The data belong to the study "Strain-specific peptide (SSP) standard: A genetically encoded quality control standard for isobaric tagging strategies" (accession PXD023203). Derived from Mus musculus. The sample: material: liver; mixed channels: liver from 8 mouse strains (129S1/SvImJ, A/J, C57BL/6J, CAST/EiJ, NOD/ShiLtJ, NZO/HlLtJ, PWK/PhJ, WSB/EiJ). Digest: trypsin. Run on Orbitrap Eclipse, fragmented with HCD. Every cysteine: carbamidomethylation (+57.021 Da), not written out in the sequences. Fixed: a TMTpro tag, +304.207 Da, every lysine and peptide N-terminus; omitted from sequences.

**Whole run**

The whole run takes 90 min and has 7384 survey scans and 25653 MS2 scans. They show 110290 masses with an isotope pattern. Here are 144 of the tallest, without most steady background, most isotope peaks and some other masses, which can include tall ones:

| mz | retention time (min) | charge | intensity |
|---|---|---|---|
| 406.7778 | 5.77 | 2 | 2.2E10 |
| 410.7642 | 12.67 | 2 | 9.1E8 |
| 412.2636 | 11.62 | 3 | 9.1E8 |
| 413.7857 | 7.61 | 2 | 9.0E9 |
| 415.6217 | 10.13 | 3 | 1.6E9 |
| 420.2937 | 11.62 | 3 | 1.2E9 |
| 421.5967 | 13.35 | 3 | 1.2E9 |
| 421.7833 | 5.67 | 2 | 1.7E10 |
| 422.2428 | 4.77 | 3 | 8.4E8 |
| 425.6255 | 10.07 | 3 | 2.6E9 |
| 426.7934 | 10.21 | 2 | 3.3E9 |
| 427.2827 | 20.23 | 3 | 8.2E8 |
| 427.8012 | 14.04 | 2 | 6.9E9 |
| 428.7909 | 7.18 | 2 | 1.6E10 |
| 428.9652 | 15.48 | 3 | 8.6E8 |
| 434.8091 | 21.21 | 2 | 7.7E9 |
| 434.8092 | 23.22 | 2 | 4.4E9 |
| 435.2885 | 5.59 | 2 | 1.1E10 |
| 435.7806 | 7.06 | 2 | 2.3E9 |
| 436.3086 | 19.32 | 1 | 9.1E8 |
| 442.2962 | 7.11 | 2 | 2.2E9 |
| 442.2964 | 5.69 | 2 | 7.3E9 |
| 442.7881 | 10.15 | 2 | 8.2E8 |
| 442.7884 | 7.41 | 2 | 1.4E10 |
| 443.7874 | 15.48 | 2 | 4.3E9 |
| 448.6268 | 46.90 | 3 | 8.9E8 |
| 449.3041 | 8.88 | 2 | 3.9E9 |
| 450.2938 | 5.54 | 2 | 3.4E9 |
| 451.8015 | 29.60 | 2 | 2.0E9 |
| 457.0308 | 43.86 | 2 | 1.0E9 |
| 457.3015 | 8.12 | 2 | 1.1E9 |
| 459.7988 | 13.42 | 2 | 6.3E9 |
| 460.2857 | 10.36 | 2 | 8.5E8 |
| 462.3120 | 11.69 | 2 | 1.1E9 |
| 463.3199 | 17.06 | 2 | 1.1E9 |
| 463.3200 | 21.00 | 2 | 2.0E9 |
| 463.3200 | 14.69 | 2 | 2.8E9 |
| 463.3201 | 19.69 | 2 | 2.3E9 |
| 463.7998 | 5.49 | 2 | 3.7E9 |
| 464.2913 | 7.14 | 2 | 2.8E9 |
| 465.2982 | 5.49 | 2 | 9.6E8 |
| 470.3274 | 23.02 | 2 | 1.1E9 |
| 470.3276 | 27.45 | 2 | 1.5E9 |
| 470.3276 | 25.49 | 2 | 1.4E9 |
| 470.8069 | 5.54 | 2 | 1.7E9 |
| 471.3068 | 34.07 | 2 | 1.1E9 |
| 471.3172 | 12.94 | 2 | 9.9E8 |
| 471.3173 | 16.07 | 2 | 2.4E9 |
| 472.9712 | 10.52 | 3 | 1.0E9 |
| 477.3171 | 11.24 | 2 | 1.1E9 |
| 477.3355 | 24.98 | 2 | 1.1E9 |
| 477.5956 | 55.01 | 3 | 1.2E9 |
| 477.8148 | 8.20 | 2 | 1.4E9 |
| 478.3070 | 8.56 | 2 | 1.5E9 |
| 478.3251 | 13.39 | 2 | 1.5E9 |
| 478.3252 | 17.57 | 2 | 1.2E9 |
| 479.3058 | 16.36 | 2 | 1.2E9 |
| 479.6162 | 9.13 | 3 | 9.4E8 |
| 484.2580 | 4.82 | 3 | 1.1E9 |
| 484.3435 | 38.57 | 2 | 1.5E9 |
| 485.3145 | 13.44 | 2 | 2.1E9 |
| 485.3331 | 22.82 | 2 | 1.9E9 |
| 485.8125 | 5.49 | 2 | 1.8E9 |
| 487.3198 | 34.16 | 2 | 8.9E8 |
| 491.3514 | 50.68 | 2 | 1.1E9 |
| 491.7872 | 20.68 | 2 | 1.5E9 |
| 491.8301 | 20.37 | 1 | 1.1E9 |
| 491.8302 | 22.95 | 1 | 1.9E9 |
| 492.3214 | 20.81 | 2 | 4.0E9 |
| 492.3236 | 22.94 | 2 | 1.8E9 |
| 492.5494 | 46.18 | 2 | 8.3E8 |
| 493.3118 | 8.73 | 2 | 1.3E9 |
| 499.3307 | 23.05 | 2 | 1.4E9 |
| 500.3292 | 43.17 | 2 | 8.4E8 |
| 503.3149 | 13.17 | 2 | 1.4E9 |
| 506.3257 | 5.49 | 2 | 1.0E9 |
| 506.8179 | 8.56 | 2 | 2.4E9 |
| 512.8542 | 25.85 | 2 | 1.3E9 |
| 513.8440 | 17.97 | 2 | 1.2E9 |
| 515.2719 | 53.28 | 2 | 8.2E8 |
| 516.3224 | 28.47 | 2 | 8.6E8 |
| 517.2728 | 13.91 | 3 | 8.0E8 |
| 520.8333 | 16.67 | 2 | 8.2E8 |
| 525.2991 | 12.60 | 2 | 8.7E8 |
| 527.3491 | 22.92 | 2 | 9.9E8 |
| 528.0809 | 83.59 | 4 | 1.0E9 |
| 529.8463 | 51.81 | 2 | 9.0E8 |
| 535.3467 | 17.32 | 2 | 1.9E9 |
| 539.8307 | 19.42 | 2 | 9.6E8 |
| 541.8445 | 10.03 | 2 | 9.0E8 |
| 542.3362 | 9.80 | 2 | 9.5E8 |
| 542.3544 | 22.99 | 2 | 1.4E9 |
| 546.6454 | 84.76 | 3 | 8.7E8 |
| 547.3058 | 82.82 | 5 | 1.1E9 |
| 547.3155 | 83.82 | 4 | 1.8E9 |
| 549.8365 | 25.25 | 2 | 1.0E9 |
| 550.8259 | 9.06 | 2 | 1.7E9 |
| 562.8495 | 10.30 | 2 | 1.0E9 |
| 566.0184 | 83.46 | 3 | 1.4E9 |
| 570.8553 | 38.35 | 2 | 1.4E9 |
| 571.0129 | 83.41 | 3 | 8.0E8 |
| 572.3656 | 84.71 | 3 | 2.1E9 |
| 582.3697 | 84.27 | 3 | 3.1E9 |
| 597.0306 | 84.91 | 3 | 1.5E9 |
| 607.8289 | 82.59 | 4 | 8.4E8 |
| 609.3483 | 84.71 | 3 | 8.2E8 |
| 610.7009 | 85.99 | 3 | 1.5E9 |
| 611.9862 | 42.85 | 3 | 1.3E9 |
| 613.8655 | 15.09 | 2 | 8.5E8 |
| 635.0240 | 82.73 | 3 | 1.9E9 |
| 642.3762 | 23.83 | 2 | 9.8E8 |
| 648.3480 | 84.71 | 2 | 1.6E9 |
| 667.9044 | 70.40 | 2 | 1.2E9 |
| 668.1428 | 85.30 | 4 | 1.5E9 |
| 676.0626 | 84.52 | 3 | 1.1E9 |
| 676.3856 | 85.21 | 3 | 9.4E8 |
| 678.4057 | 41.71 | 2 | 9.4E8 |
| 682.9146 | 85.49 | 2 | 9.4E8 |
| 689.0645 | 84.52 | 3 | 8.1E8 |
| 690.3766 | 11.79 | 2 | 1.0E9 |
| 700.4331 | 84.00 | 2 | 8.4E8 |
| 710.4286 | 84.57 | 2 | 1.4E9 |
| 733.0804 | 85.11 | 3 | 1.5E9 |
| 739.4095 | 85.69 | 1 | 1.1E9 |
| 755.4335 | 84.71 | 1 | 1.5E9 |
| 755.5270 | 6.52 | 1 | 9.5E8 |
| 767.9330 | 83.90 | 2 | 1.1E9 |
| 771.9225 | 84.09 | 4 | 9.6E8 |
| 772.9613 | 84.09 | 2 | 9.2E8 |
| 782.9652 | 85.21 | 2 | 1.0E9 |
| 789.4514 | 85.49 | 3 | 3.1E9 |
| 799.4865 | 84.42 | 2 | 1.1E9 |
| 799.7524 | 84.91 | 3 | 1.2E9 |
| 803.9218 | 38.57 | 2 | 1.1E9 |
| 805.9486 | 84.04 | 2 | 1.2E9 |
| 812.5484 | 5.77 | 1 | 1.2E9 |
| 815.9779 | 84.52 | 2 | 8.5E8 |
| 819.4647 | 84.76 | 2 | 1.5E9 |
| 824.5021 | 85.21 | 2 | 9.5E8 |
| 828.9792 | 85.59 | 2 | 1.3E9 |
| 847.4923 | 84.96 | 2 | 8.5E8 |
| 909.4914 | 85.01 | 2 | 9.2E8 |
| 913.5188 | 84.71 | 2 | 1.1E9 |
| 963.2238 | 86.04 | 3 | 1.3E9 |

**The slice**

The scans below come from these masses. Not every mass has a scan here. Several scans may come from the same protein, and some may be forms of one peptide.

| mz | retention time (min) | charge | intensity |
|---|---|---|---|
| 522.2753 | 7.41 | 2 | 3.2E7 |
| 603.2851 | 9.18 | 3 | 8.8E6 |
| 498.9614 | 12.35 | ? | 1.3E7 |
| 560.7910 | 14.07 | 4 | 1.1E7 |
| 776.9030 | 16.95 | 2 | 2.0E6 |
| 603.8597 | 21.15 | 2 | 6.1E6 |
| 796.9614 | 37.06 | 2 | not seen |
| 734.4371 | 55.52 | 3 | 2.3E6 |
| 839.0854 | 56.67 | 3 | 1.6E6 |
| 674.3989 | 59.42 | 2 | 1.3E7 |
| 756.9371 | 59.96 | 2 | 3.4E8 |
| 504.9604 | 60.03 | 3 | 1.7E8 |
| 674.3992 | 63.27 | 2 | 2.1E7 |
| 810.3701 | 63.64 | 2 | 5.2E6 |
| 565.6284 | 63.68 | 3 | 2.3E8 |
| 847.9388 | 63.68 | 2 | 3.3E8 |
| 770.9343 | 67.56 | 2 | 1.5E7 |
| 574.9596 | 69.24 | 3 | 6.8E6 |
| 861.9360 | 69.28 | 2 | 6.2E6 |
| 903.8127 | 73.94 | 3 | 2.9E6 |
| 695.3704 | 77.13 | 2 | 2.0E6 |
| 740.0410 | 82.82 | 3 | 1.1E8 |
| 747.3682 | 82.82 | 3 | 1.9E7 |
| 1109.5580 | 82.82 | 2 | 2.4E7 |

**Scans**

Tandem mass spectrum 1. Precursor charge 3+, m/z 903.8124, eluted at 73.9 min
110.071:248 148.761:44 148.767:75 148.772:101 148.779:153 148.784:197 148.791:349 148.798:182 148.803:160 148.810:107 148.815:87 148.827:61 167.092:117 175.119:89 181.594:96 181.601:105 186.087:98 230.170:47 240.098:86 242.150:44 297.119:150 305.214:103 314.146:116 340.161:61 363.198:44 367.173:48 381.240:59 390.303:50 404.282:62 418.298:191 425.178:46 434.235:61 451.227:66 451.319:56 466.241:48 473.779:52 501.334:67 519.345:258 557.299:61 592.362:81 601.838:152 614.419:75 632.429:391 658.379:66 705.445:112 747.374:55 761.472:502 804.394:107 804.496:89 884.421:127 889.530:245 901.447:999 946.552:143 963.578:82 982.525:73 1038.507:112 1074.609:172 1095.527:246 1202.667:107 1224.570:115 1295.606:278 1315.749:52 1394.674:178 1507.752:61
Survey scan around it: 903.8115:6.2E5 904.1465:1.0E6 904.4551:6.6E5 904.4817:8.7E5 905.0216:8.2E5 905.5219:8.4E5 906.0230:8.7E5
Assigned peaks:
* 175.119 = y1 +R
* 363.198 = y3 +ST
* 434.235 = y4 +A
* 747.374 = y7 +ANQ
* 804.394 = y8 +G
* 901.447 = y9 +P
* 451.227 = y9(2+)
* 1038.507 = y10 +H
* 1095.527 = y11 +G
* 1224.570 = y12 +E
* 1295.606 = y13 +A
* 1394.674 = y14 +V
* 1507.752 = y15 +L
* 418.298 = b1 +L
* 519.345 = b2 +T
* 632.429 = b3 +L
* 761.472 = b4 +E
* 889.530 = b5 +Q
* 946.552 = b6 +G
* 1074.609 = b7 +Q
* 1202.667 = b8 +Q
* 1315.749 = b9 +L
* 884.421 = y9-NH3
* 501.334 = b2-H2O
* 614.419 = b3-H2O
* 390.303 = a1
* 186.087 = int QG
* 242.150 = int QL
* 314.146 = int QGQ
* 340.161 = int PGAN
* 110.071 = imm(H)
* 305.214 = cleaved tag
Best hit: LTLEQGQQLVAEGHPGANQASTR
ID confidence: 0.99
Source protein: Spectrin beta chain (Sptbn2, Q68FG2)

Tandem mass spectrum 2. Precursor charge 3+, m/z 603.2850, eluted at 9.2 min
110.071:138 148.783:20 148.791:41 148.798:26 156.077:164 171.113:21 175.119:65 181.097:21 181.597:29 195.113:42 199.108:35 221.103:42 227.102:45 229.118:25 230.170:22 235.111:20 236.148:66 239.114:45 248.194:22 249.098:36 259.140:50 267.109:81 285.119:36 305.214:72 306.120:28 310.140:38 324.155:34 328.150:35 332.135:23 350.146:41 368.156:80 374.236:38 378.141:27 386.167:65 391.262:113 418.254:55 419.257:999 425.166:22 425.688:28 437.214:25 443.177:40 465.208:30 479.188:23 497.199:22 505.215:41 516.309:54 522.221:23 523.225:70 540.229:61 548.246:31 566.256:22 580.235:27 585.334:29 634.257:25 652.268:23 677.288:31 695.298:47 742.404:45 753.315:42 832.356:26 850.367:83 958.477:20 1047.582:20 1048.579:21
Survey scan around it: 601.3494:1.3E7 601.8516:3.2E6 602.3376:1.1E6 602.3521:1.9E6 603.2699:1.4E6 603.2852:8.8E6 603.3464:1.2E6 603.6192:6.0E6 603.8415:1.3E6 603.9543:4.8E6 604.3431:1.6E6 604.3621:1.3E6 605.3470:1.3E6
Assigned peaks:
* 156.077 = y1 +H
* 285.119 = y2 +E
* 386.167 = y3 +T
* 523.225 = y4 +H
* 652.268 = y5 +E
* 753.315 = y6 +T
* 850.367 = y7 +P
* 425.688 = y7(2+)
* 695.298 = y12(2+)
* 419.257 = b1 +N
* 516.309 = b2 +P
* 742.404 = b4 +PE
* 958.477 = b6 +TD
* 267.109 = y2-H2O
* 368.156 = y3-H2O
* 505.215 = y4-H2O
* 634.257 = y5-H2O
* 832.356 = y7-H2O
* 391.262 = a1
* 171.113 = int PT-CO
* 181.097 = int PT-H2O
* 195.113 = int PP
* 199.108 = int PT
* 221.103 = int HT-H2O
* 227.102 = int PE
* 239.114 = int HT
* 310.140 = int PET-H2O
* 324.155 = int PPE
* 328.150 = int PET
* 443.177 = int PETD
* 465.208 = int PTEH
* 497.199 = int EHTE
* 540.229 = int PPETD
* 566.256 = int PTEHT
* 110.071 = imm(H)
* 305.214 = cleaved tag
Best hit: NPPETDPTEHTEH
ID confidence: 0.99
Source protein: Carboxylesterase 1C (Ces1c, P23953)

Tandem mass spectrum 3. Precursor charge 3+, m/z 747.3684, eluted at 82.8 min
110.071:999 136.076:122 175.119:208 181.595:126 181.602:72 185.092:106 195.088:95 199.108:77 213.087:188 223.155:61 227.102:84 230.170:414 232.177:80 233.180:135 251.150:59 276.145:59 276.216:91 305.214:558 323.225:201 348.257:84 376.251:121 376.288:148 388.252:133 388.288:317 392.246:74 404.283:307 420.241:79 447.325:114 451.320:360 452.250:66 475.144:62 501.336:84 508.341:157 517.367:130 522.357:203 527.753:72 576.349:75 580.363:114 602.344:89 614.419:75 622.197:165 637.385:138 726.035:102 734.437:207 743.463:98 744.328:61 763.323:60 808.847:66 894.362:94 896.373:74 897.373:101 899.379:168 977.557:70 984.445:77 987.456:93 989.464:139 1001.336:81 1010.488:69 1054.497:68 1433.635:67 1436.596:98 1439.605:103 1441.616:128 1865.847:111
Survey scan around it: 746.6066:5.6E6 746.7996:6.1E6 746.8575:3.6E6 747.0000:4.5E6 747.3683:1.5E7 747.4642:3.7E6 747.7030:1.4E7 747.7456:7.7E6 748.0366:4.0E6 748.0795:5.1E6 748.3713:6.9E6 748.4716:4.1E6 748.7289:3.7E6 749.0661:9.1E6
Assigned peaks:
* 451.320 = y1 +K
* 580.363 = y2 +E
* 1054.497 = y6
* 527.753 = y6(2+)
* 1433.635 = y9 +YTD
* 452.250 = b1 +M[Oxidation]
* 501.336 = b2-CH4SO
* 614.419 = b3-CH4SO
* 743.463 = b4-CH4SO
* 726.035 = precursor-CH4SO(3+)
* 136.076 = imm(Y)
* 305.214 = cleaved tag
Best hit: M[Oxidation]LLEYTDSSYDEK + a sodium ion in place of a proton (+21.982 Da) (site open)
ID confidence: 0.40
Source protein: Glutathione S-transferase Mu 1 (Gstm1, P10649), if the peptide is right

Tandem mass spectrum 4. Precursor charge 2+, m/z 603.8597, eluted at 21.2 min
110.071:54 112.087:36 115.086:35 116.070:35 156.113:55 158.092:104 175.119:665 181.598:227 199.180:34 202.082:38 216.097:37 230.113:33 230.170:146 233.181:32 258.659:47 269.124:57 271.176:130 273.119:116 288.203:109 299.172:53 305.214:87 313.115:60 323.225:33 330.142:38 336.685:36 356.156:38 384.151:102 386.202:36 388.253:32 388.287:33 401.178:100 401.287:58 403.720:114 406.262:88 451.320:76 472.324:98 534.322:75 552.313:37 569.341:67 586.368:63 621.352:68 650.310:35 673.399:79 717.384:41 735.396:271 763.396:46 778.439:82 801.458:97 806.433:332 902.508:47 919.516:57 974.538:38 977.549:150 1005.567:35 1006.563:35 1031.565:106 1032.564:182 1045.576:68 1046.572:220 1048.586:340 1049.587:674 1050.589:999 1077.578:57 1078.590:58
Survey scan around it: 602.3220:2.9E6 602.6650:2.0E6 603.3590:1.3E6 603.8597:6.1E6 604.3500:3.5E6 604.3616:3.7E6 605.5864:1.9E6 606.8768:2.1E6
Assigned peaks:
* 175.119 = y1 +R
* 288.203 = y2 +L
* 401.287 = y3 +I
* 472.324 = y4 +A
* 586.368 = y5 +N
* 673.399 = y6 +S
* 801.458 = y7 +Q
* 406.262 = b1 +T
* 534.322 = b2 +Q
* 621.352 = b3 +S
* 735.396 = b4 +N
* 806.433 = b5 +A
* 919.516 = b6 +I
* 158.092 = y1-NH3
* 271.176 = y2-NH3
* 569.341 = y5-NH3
* 717.384 = b4-H2O
* 778.439 = a5
* 273.119 = int SNA
* 299.172 = int NAI
* 330.142 = int QSN
* 386.202 = int SNAI
* 401.178 = int QSNA
* 112.087 = imm(R-NH3)
* 305.214 = cleaved tag
Best hit: TQSNAILR
ID confidence: 0.99
Source protein: Glutathione S-transferase Mu 1 (Gstm1, P10649) (or a close relative)

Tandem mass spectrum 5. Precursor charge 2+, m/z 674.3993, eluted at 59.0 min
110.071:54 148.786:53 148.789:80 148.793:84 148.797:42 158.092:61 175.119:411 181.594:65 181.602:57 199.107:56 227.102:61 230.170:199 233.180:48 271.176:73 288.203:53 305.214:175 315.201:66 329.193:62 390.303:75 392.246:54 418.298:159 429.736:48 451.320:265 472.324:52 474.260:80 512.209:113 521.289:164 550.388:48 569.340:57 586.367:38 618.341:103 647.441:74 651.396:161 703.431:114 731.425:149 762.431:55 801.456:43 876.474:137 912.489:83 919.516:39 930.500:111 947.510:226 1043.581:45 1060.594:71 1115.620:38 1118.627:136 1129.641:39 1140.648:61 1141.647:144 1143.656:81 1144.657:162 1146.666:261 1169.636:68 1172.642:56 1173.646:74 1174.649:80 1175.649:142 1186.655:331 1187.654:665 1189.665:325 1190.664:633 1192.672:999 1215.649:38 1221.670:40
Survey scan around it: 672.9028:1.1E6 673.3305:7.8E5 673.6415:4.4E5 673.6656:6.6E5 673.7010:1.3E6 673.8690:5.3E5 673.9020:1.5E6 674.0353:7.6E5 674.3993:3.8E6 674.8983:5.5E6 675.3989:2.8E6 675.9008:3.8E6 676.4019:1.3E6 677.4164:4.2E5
Compared with scan 4, the neutral mass is about 141.08 Da heavier. Shared peaks include scan 4's y1, y2, y4, y5 and y7. Moved by the same mass: scan 4's b3 to 762.431 (b4 here), b4 to 876.474 (b5 here), b5 to 947.510 (b6 here), b6 to 1060.594 (b7 here).
Assigned peaks:
* 175.119 = y1 +R
* 288.203 = y2 +L
* 472.324 = y4 +AI
* 586.367 = y5 +N
* 801.456 = y7 +QS
* 930.500 = y8 +T[Formyl]
* 418.298 = b1 +I
* 762.431 = b4 +T[Formyl]QS
* 876.474 = b5 +N
* 947.510 = b6 +A
* 1060.594 = b7 +I
* 158.092 = y1-NH3
* 271.176 = y2-NH3
* 569.340 = y5-NH3
* 912.489 = y8-H2O
* 390.303 = a1
* 919.516 = a6
* 305.214 = cleaved tag
Best hit: IT[Formyl]QSNAILR
ID confidence: 0.85
Could also be: ITQS[Formyl]NAILR [0.05]
Localization is not certain.
Source protein: Glutathione S-transferase Mu 1 (Gstm1, P10649) (or a close relative)

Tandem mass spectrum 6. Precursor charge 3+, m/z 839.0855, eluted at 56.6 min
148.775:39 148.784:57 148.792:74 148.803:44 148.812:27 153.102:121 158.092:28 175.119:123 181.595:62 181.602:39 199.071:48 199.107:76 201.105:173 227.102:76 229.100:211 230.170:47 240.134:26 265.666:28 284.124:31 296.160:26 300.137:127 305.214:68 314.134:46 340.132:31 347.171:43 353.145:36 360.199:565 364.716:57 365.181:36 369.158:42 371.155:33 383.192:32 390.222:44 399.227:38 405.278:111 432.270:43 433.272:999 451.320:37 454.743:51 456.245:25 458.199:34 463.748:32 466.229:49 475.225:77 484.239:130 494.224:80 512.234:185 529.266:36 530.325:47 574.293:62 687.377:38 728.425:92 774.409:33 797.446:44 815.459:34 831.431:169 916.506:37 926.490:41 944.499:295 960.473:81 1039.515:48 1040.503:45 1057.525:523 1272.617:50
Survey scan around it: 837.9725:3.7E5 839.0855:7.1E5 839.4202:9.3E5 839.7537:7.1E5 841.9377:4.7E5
Assigned peaks:
* 175.119 = y1 +R
* 360.199 = y3 +GQ
* 475.225 = y4 +D
* 574.293 = y5 +V
* 687.377 = y6 +L
* 774.409 = y7 +S
* 831.431 = y8 +G
* 960.473 = y9 +E
* 1057.525 = y10 +P
* 529.266 = y10(2+)
* 1272.617 = y12 +SQ
* 433.272 = b1 +Q
* 530.325 = b2 +P
* 728.425 = b4 +PT
* 815.459 = b5 +S
* 944.499 = b6 +E
* 158.092 = y1-NH3
* 458.199 = y4-NH3
* 1039.515 = y10-H2O
* 1040.503 = y10-NH3
* 797.446 = b5-H2O
* 926.490 = b6-H2O
* 405.278 = a1
* 916.506 = a6
* 199.107 = int PT
* 201.105 = int PM-CO
* 227.102 = int EP
* 229.100 = int PM
* 284.124 = int PEG
* 296.160 = int PPT
* 300.137 = int PMA
* 314.134 = int SEP
* 371.155 = int PEGS
* 383.192 = int PPTS
* 484.239 = int PEGSL
* 512.234 = int PPTSE
* 305.214 = cleaved tag
Best hit: QPPTSEPMASQPEGSLVDGQR
ID confidence: 0.99
Source protein: Spectrin beta chain (Sptbn2, Q68FG2)

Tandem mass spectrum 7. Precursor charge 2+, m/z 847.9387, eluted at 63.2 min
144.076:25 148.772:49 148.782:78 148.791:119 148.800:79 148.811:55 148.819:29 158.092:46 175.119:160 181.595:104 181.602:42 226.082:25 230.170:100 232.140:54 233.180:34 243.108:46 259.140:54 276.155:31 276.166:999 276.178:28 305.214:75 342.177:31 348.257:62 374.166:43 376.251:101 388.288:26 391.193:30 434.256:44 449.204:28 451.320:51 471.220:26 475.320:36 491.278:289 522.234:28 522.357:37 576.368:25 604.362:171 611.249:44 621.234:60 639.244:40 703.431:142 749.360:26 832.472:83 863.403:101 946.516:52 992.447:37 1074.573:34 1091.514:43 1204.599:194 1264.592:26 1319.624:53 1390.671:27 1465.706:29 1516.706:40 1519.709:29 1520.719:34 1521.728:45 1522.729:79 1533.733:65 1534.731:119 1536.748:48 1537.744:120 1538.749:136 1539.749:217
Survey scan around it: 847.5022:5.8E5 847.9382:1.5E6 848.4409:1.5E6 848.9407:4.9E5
Assigned peaks:
* 175.119 = y1 +R
* 276.166 = y2 +T
* 391.193 = y3 +D
* 522.234 = y4 +M
* 749.360 = y6 +QV
* 863.403 = y7 +N
* 992.447 = y8 +E
* 1091.514 = y9 +V
* 1204.599 = y10 +I
* 1319.624 = y11 +D
* 376.251 = b1 +A
* 491.278 = b2 +D
* 604.362 = b3 +I
* 703.431 = b4 +V
* 832.472 = b5 +E
* 946.516 = b6 +N
* 1074.573 = b7 +Q
* 158.092 = y1-NH3
* 259.140 = y2-NH3
* 374.166 = y3-NH3
* 348.257 = a1
* 576.368 = a3
* 243.108 = int NQ
* 342.177 = int NQV
* 471.220 = int VENQ
* 305.214 = cleaved tag
Best hit: ADIVENQVMDTR
ID confidence: 0.99
Source protein: Glutathione S-transferase Mu 1 (Gstm1, P10649)

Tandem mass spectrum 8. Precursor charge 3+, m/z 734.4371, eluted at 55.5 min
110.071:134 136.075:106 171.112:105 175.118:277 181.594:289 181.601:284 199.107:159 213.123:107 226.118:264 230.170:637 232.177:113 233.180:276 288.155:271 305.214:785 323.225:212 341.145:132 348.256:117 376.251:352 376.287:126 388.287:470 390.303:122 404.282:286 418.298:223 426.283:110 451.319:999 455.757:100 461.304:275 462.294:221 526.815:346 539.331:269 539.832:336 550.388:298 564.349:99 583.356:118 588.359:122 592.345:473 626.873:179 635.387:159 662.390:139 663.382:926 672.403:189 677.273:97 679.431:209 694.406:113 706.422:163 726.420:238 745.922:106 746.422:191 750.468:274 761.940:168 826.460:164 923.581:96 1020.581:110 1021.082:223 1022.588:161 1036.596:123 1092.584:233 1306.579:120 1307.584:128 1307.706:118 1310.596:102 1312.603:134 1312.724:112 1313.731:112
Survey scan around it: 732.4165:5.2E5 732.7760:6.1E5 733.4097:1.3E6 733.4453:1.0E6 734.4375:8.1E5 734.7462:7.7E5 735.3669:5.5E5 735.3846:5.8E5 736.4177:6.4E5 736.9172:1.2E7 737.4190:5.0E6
Assigned peaks:
* 451.319 = y1 +K
* 550.388 = y2 +V
* 679.431 = y3 +E
* 750.468 = y4 +A
* 1036.596 = y7 +SAQ
* 376.251 = b1 +A
* 923.581 = b3 +KD
* 462.294 = b3(2+)
* 526.815 = b4(2+) +E
* 583.356 = b5(2+) +L
* 626.873 = b6(2+) +S
* 662.390 = b7(2+) +A
* 726.420 = b8(2+) +Q
* 761.940 = b9(2+) +A
* 826.460 = b10(2+) +E
* 348.256 = a1
* 305.214 = cleaved tag
Best hit: AKDELSAQAEVK
ID confidence: 0.99
Source protein: Spectrin beta chain (Sptbn2, Q68FG2)

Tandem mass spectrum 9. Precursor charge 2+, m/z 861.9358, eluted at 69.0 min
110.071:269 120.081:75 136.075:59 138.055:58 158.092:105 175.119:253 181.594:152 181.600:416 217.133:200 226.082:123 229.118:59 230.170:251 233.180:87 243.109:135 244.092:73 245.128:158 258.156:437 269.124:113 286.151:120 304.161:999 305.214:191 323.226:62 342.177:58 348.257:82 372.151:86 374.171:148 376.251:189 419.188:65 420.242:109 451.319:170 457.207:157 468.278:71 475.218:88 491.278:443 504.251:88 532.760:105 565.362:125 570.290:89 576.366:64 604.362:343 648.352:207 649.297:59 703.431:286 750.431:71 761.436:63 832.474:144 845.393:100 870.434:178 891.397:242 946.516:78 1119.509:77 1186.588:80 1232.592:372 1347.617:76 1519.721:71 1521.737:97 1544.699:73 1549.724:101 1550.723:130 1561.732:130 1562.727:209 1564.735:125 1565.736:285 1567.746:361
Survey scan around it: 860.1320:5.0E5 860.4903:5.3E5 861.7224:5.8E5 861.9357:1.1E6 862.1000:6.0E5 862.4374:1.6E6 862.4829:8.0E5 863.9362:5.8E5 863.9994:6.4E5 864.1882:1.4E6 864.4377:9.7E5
Against scan 7, the neutral mass is about 27.99 Da heavier. Shared peaks include that scan's b1, b2, b3, b4, b5, b6 and y1. Shifted by that mass: that scan's y2 to 304.161, y3 to 419.188, y7 to 891.397, y9 to 1119.509, y10 to 1232.592.
Assigned peaks:
* 175.119 = y1 +R
* 304.161 = y2 +T[Formyl]
* 419.188 = y3 +D
* 649.297 = y5 +VM
* 891.397 = y7 +NQ
* 1119.509 = y9 +VE
* 1232.592 = y10 +I
* 1347.617 = y11 +D
* 376.251 = b1 +A
* 491.278 = b2 +D
* 604.362 = b3 +I
* 703.431 = b4 +V
* 832.474 = b5 +E
* 946.516 = b6 +N
* 158.092 = y1-NH3
* 286.151 = y2-H2O
* 348.257 = a1
* 576.366 = a3
* 342.177 = int NQV
* 372.151 = int ENQ
* 305.214 = cleaved tag
Best hit: ADIVENQVMDT[Formyl]R
ID confidence: 0.90
Source protein: Glutathione S-transferase Mu 1 (Gstm1, P10649)

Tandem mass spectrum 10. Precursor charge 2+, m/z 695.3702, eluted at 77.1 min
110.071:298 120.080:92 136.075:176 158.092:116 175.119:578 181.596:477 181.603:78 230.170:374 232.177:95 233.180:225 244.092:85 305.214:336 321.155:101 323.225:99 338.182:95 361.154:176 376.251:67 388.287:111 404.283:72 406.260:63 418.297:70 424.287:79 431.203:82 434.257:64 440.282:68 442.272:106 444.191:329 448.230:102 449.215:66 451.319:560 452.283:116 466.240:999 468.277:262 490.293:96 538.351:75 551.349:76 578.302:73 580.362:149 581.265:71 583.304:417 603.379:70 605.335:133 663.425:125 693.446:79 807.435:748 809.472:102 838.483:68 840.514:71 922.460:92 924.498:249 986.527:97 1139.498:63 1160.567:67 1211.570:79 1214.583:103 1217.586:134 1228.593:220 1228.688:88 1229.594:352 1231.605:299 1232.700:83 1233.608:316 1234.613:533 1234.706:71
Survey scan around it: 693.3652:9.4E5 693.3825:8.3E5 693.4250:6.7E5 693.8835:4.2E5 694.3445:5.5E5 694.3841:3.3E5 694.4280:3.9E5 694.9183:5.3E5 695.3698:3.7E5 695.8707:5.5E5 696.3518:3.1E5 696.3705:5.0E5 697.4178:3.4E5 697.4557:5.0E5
Assigned peaks:
* 175.119 = y1 +R
* 338.182 = y2 +Y
* 466.240 = y3 +Q
* 581.265 = y4 +D
* 807.435 = y6 +IL
* 922.460 = y7 +D
* 468.277 = b1 +Y
* 583.304 = b2 +D
* 809.472 = b4 +IL
* 924.498 = b5 +D
* 158.092 = y1-NH3
* 321.155 = y2-NH3
* 448.230 = y3-H2O
* 449.215 = y3-NH3
* 440.282 = a1
* 136.075 = imm(Y)
* 305.214 = cleaved tag
Best hit: YDILDQYR
ID confidence: 0.99
Source protein: Glutathione S-transferase Mu 1 (Gstm1, P10649) (or a close relative)

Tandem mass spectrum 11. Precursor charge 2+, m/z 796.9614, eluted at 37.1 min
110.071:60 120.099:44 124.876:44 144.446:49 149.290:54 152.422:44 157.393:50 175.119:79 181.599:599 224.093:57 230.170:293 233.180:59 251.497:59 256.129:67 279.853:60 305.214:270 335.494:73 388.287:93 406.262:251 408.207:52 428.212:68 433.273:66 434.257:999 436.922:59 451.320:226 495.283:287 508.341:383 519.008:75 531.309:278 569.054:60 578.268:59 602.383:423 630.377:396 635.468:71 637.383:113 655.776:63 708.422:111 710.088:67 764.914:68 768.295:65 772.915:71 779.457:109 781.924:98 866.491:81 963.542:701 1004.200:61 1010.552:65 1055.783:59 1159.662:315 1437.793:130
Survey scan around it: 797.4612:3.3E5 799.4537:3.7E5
Assigned peaks:
* 451.320 = y1 +K
* 508.341 = y2 +G
* 637.383 = y3 +E
* 708.422 = y4 +A
* 779.457 = y5 +A
* 866.491 = y6 +S
* 963.542 = y7 +P
* 1159.662 = y9 +PV
* 434.257 = b1 +E
* 531.309 = b2 +P
* 630.377 = b3 +V
* 406.262 = a1
* 602.383 = a3
* 256.129 = int PSA
* 305.214 = cleaved tag
Best hit: EPVPSAAEGK
ID confidence: 0.99
Source protein: Caveolae-associated protein 2 (Cavin2, Q63918)

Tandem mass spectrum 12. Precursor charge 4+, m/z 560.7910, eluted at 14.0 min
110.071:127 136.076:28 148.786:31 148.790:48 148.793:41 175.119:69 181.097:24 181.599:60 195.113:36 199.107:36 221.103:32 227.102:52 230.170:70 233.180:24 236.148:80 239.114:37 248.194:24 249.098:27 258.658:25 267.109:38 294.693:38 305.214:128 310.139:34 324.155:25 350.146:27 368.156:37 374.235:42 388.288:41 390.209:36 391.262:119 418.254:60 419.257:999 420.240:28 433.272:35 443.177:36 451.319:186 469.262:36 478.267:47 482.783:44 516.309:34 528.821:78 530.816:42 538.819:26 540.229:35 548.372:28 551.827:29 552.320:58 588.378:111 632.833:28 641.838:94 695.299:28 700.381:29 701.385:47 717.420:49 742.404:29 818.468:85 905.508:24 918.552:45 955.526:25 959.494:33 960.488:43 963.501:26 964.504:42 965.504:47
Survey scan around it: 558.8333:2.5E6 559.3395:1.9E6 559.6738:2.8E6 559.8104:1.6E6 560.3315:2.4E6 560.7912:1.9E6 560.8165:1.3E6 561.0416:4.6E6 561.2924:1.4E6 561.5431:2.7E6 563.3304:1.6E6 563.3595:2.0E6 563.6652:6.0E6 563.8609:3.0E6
Compared with scan 2, the neutral mass is about 432.30 Da heavier. Shared peaks include scan 2's b1, b2 and b4. Shifted by that mass, divided by the ion's charge: that scan's y1 to 588.378 (y2 here), y2 to 717.420 (y3 here), y3 to 818.468 (y4 here), y4 to 955.526 (y5 here), y7(2+) to 641.838 (y8(2+) here).
Assigned peaks:
* 451.319 = y1 +K
* 588.378 = y2 +H
* 294.693 = y2(2+)
* 717.420 = y3 +E
* 818.468 = y4 +T
* 955.526 = y5 +H
* 478.267 = y5(2+)
* 641.838 = y8(2+) +PTE
* 419.257 = b1 +N
* 516.309 = b2 +P
* 742.404 = b4 +PE
* 469.262 = y5-H2O(2+)
* 632.833 = y8-H2O(2+)
* 391.262 = a1
* 181.097 = int PT-H2O
* 195.113 = int PP
* 199.107 = int PT
* 221.103 = int HT-H2O
* 227.102 = int PE
* 239.114 = int HT
* 249.098 = int EH-H2O
* 267.109 = int EH
* 324.155 = int PPE
* 350.146 = int TEH-H2O
* 368.156 = int TEH
* 443.177 = int PETD
* 540.229 = int PPETD
* 695.299 = int PTEHTE
* 110.071 = imm(H)
* 305.214 = cleaved tag
Best hit: NPPETDPTEHTEHK
ID confidence: 0.99
Source protein: Carboxylesterase 1C (Ces1c, P23953)

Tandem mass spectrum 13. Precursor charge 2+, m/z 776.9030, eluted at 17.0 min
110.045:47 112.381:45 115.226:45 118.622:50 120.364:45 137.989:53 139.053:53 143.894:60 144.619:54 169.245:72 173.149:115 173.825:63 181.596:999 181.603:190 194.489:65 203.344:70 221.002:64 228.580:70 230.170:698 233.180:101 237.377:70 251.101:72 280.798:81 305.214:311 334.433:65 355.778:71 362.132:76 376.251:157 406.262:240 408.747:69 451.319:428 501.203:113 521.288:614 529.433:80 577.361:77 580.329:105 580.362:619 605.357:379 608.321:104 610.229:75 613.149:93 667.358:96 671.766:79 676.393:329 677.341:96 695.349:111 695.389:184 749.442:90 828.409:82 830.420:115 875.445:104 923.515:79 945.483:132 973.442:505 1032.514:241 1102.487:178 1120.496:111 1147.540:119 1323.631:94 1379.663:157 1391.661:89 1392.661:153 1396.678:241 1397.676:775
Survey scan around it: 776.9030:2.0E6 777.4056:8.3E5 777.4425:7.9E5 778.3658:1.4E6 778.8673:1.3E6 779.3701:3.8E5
Assigned peaks:
* 451.319 = y1 +K
* 580.362 = y2 +E
* 695.389 = y3 +D
* 945.483 = y5 +SY
* 1032.514 = y6 +S
* 1147.540 = y7 +D
* 406.262 = b1 +T
* 521.288 = b2 +D
* 608.321 = b3 +S
* 695.349 = b4 +S
* 973.442 = b6 +YD
* 1102.487 = b7 +E
* 677.341 = b4-H2O
* 580.329 = a3
* 667.358 = a4
* 305.214 = cleaved tag
Best hit: TDSSYDEK
ID confidence: 0.99
Source protein: Glutathione S-transferase Mu 1 (Gstm1, P10649)

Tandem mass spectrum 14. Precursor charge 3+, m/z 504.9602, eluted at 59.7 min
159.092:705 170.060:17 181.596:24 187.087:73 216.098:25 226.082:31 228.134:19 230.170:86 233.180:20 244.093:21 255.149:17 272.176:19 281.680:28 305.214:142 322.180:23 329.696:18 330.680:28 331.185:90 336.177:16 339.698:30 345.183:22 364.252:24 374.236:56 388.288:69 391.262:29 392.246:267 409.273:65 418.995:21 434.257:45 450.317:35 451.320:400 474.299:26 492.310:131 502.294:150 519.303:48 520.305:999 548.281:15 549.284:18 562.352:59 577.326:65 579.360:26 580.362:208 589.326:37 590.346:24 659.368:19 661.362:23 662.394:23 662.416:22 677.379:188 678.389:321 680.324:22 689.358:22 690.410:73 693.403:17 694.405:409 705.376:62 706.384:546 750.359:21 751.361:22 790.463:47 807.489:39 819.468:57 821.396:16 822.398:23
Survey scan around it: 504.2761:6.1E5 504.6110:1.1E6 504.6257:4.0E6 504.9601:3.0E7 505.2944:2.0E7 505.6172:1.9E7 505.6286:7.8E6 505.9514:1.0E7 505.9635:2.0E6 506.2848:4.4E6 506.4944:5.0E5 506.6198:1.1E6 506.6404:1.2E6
Assigned peaks:
* 451.320 = y1 +K
* 580.362 = y2 +E
* 694.405 = y3 +N
* 807.489 = y4 +L
* 392.246 = b1 +S
* 520.305 = b2 +Q
* 706.384 = b3 +W
* 819.468 = b4 +L
* 562.352 = y2-H2O
* 281.680 = y2-H2O(2+)
* 677.379 = y3-NH3
* 790.463 = y4-NH3
* 502.294 = b2-H2O
* 689.358 = b3-NH3
* 364.252 = a1
* 492.310 = a2
* 678.389 = a3
* 216.098 = int NE-CO
* 226.082 = int NE-H2O
* 228.134 = int LN
* 244.093 = int NE
* 159.092 = imm(W)
* 305.214 = cleaved tag
Best hit: SQWLNEK
ID confidence: 0.99
Source protein: Glutathione S-transferase Mu 1 (Gstm1, P10649) (or a close relative)

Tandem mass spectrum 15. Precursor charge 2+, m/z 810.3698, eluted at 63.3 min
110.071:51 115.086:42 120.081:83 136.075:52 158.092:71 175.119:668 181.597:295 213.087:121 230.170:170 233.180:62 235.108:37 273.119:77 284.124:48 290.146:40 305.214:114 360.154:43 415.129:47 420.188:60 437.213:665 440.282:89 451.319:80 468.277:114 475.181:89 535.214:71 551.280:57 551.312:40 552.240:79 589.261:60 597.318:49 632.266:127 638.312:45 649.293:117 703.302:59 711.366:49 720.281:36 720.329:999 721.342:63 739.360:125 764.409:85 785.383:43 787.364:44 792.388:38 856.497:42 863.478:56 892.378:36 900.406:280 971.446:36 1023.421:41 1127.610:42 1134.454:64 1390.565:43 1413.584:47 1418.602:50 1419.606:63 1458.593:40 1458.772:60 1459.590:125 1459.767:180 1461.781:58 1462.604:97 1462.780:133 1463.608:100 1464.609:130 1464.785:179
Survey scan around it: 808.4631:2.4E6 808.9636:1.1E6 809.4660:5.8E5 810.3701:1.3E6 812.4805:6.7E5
Assigned peaks:
* 175.119 = y1 +R
* 290.146 = y2 +D
* 437.213 = y3 +F
* 552.240 = y4 +D
* 649.293 = y5 +P
* 720.329 = y6 +A
* 892.378 = y8 +GD
* 1023.421 = y9 +M
* 468.277 = b1 +Y
* 597.318 = b2 +T[Formyl]
* 785.383 = b4 +MG
* 900.406 = b5 +D
* 971.446 = b6 +A
* 158.092 = y1-NH3
* 273.119 = y2-NH3
* 420.188 = y3-NH3
* 535.214 = y4-NH3
* 632.266 = y5-NH3
* 703.302 = y6-NH3
* 1134.454 = y10-H2O
* 440.282 = a1
* 213.087 = int PD
* 284.124 = int DAP
* 360.154 = int PDF
* 475.181 = int PDFD
* 120.081 = imm(F)
* 136.075 = imm(Y)
* 305.214 = cleaved tag
Best hit: YT[Formyl]MGDAPDFDR
ID confidence: 0.90
Source protein: Glutathione S-transferase Mu 1 (Gstm1, P10649)

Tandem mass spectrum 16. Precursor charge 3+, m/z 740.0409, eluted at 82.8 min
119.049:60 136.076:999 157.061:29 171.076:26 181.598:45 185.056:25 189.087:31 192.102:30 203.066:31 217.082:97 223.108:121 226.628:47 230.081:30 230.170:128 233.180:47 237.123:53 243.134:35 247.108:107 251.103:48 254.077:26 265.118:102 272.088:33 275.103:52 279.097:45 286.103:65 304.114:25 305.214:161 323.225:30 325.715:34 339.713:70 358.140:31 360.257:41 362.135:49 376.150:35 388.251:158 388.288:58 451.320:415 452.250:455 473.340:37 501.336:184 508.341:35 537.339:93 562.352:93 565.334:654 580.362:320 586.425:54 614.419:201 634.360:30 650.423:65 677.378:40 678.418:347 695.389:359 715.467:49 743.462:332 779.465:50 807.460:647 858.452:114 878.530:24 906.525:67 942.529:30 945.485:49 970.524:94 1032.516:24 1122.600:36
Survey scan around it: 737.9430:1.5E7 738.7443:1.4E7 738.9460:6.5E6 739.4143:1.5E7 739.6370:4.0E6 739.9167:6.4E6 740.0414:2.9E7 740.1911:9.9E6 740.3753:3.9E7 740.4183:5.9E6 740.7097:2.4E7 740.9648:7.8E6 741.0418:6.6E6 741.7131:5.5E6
Relative to scan 13, the neutral mass is about 665.31 Da heavier. Recurring here: scan 13's y1, y2, y3, y5 and y6.
Assigned peaks:
* 451.320 = y1 +K
* 580.362 = y2 +E
* 695.389 = y3 +D
* 858.452 = y4 +Y
* 945.485 = y5 +S
* 1032.516 = y6 +S
* 452.250 = b1 +M[Oxidation]
* 565.334 = b2 +L
* 678.418 = b3 +L
* 807.460 = b4 +E
* 970.524 = b5 +Y
* 562.352 = y2-H2O
* 677.378 = y3-H2O
* 501.336 = b2-CH4SO
* 614.419 = b3-CH4SO
* 743.462 = b4-CH4SO
* 906.525 = b5-CH4SO
* 1122.600 = b7-CH4SO
* 537.339 = a2
* 650.423 = a3
* 779.465 = a4
* 942.529 = a5
* 185.056 = int DS-H2O
* 189.087 = int TD-CO
* 203.066 = int DS
* 217.082 = int TD
* 223.108 = int SY-CO
* 237.123 = int YT-CO
* 243.134 = int LE
* 247.108 = int YT-H2O
* 251.103 = int SY
* 265.118 = int YT
* 279.097 = int YD
* 286.103 = int TDS-H2O
* 304.114 = int TDS
* 136.076 = imm(Y)
* 305.214 = cleaved tag
Best hit: M[Oxidation]LLEYTDSSYDEK
ID confidence: 0.99
Source protein: Glutathione S-transferase Mu 1 (Gstm1, P10649)

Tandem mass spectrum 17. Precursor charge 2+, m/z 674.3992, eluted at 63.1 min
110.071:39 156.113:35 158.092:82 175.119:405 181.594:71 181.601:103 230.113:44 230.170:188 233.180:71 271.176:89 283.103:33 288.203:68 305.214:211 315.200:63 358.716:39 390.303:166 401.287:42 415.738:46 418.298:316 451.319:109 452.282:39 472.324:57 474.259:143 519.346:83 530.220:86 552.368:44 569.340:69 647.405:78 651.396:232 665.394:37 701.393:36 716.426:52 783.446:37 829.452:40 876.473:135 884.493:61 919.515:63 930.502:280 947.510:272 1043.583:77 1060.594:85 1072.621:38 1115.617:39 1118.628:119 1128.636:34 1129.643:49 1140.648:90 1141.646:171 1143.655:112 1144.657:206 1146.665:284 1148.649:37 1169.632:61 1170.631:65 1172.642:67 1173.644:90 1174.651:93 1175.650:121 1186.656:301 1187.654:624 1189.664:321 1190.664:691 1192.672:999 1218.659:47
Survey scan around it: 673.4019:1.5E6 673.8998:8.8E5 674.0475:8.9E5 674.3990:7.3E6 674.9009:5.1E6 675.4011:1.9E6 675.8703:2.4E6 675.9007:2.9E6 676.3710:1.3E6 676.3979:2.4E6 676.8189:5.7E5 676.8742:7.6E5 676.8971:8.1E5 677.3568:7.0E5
The same precursor as scan 5, but 4 min later. A modification may sit on another residue here, which would move the fragments between the two sites. The peaks in common include scan 5's b1, b5, b6, b7, y1, y2, y4 and y8.
Assigned peaks:
* 175.119 = y1 +R
* 288.203 = y2 +L
* 401.287 = y3 +I
* 472.324 = y4 +A
* 701.393 = y6 +S[Formyl]N
* 829.452 = y7 +Q
* 930.502 = y8 +T
* 418.298 = b1 +I
* 519.346 = b2 +T
* 647.405 = b3 +Q
* 876.473 = b5 +S[Formyl]N
* 947.510 = b6 +A
* 1060.594 = b7 +I
* 158.092 = y1-NH3
* 271.176 = y2-NH3
* 569.340 = y5-NH3
* 390.303 = a1
* 919.515 = a6
* 665.394 = precursor-H2O(2+)
* 305.214 = cleaved tag
Best hit: ITQS[Formyl]NAILR
ID confidence: 0.90
Source protein: Glutathione S-transferase Mu 1 (Gstm1, P10649) (or a close relative)

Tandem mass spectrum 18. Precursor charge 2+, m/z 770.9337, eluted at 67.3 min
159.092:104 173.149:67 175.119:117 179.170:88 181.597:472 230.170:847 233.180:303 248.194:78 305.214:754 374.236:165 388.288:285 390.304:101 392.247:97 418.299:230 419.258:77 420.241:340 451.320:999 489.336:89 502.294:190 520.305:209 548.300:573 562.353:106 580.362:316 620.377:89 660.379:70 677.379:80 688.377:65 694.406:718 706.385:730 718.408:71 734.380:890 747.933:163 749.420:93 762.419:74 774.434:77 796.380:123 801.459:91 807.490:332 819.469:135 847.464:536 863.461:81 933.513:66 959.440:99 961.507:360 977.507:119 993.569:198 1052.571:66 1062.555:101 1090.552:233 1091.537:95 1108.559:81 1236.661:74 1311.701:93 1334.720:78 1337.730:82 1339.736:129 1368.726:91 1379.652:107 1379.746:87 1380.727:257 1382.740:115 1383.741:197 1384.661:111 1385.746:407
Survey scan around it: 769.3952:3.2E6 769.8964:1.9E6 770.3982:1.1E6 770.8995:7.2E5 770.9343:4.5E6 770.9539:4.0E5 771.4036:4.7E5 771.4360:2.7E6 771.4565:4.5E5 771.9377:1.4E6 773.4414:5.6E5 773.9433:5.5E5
Relative to scan 14, the neutral mass is about 27.99 Da heavier. The peaks in common include that scan's y1, y2, y3 and y4. Shifted by that mass: scan 14's b1 to 420.241, b2 to 548.300, b3 to 734.380, b4 to 847.464.
Assigned peaks:
* 451.320 = y1 +K
* 580.362 = y2 +E
* 694.406 = y3 +N
* 807.490 = y4 +L
* 993.569 = y5 +W
* 420.241 = b1 +S[Formyl]
* 548.300 = b2 +Q
* 734.380 = b3 +W
* 847.464 = b4 +L
* 961.507 = b5 +N
* 1090.552 = b6 +E
* 562.353 = y2-H2O
* 677.379 = y3-NH3
* 392.247 = a1
* 520.305 = a2
* 706.385 = a3
* 819.469 = a4
* 933.513 = a5
* 1062.555 = a6
* 762.419 = precursor-NH3(2+)
* 159.092 = imm(W)
* 305.214 = cleaved tag
Best hit: S[Formyl]QWLNEK
ID confidence: 0.80
Source protein: Glutathione S-transferase Mu 1 (Gstm1, P10649) (or a close relative), if the peptide is right

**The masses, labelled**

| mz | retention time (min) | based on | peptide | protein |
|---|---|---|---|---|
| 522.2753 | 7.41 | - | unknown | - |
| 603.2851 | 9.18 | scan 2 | NPPETDPTEHTEH | Ces1c |
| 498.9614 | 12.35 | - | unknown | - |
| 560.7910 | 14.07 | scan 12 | NPPETDPTEHTEHK | Ces1c |
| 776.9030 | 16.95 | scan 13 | TDSSYDEK | Gstm1 |
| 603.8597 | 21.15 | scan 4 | TQSNAILR | Gstm1 (or a close relative) |
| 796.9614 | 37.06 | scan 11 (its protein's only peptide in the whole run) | EPVPSAAEGK | Cavin2 (rests on one peptide) |
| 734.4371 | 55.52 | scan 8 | AKDELSAQAEVK | Sptbn2 |
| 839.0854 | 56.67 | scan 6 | QPPTSEPMASQPEGSLVDGQR | Sptbn2 |
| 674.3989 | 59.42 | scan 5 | IT[Formyl]QSNAILR (site uncertain) | Gstm1 (or a close relative) |
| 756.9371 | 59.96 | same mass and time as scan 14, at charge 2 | SQWLNEK | Gstm1 (or a close relative) |
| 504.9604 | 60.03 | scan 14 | SQWLNEK | Gstm1 (or a close relative) |
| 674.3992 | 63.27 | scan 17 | ITQS[Formyl]NAILR | Gstm1 (or a close relative) |
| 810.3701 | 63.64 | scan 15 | YT[Formyl]MGDAPDFDR | Gstm1 |
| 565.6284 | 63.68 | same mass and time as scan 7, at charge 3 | ADIVENQVMDTR | Gstm1 |
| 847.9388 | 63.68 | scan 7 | ADIVENQVMDTR | Gstm1 |
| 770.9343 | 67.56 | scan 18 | S[Formyl]QWLNEK (uncertain) | Gstm1 (or a close relative), if the peptide is right |
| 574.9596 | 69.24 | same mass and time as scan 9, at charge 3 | ADIVENQVMDT[Formyl]R | Gstm1 |
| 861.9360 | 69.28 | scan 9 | ADIVENQVMDT[Formyl]R | Gstm1 |
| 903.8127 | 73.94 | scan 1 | LTLEQGQQLVAEGHPGANQASTR | Sptbn2 |
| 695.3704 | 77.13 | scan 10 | YDILDQYR | Gstm1 (or a close relative) |
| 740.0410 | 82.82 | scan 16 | M[Oxidation]LLEYTDSSYDEK | Gstm1 |
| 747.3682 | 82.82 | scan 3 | M[Oxidation]LLEYTDSSYDEK plus a sodium ion in place of a proton (+21.982 Da), site not determined (only a guess) | Gstm1, if the peptide is right |
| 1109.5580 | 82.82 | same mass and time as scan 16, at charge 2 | M[Oxidation]LLEYTDSSYDEK | Gstm1 |

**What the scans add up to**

- Scans 1, 6 and 8: 3 peptides of Spectrin beta chain (Sptbn2, Q68FG2). These scans cover residues 699-721, 1617-1628 and 2097-2117 of its 2388 residues.
- Scans 2 and 12: 2 peptides of Carboxylesterase 1C (Ces1c, P23953). These scans cover residues 541-554 of its 554 residues.
- Scans 4, 5, 7, 9, 10, 13, 14, 15, 16 and 17: 8 peptides of Glutathione S-transferase Mu 1 (Gstm1, P10649). These scans cover residues 19-31, 33-50, 70-78, 97-108 and 161-168 of its 218 residues. 4 of the peptides could also come from a close relative. Scans 3 and 18 may belong here too.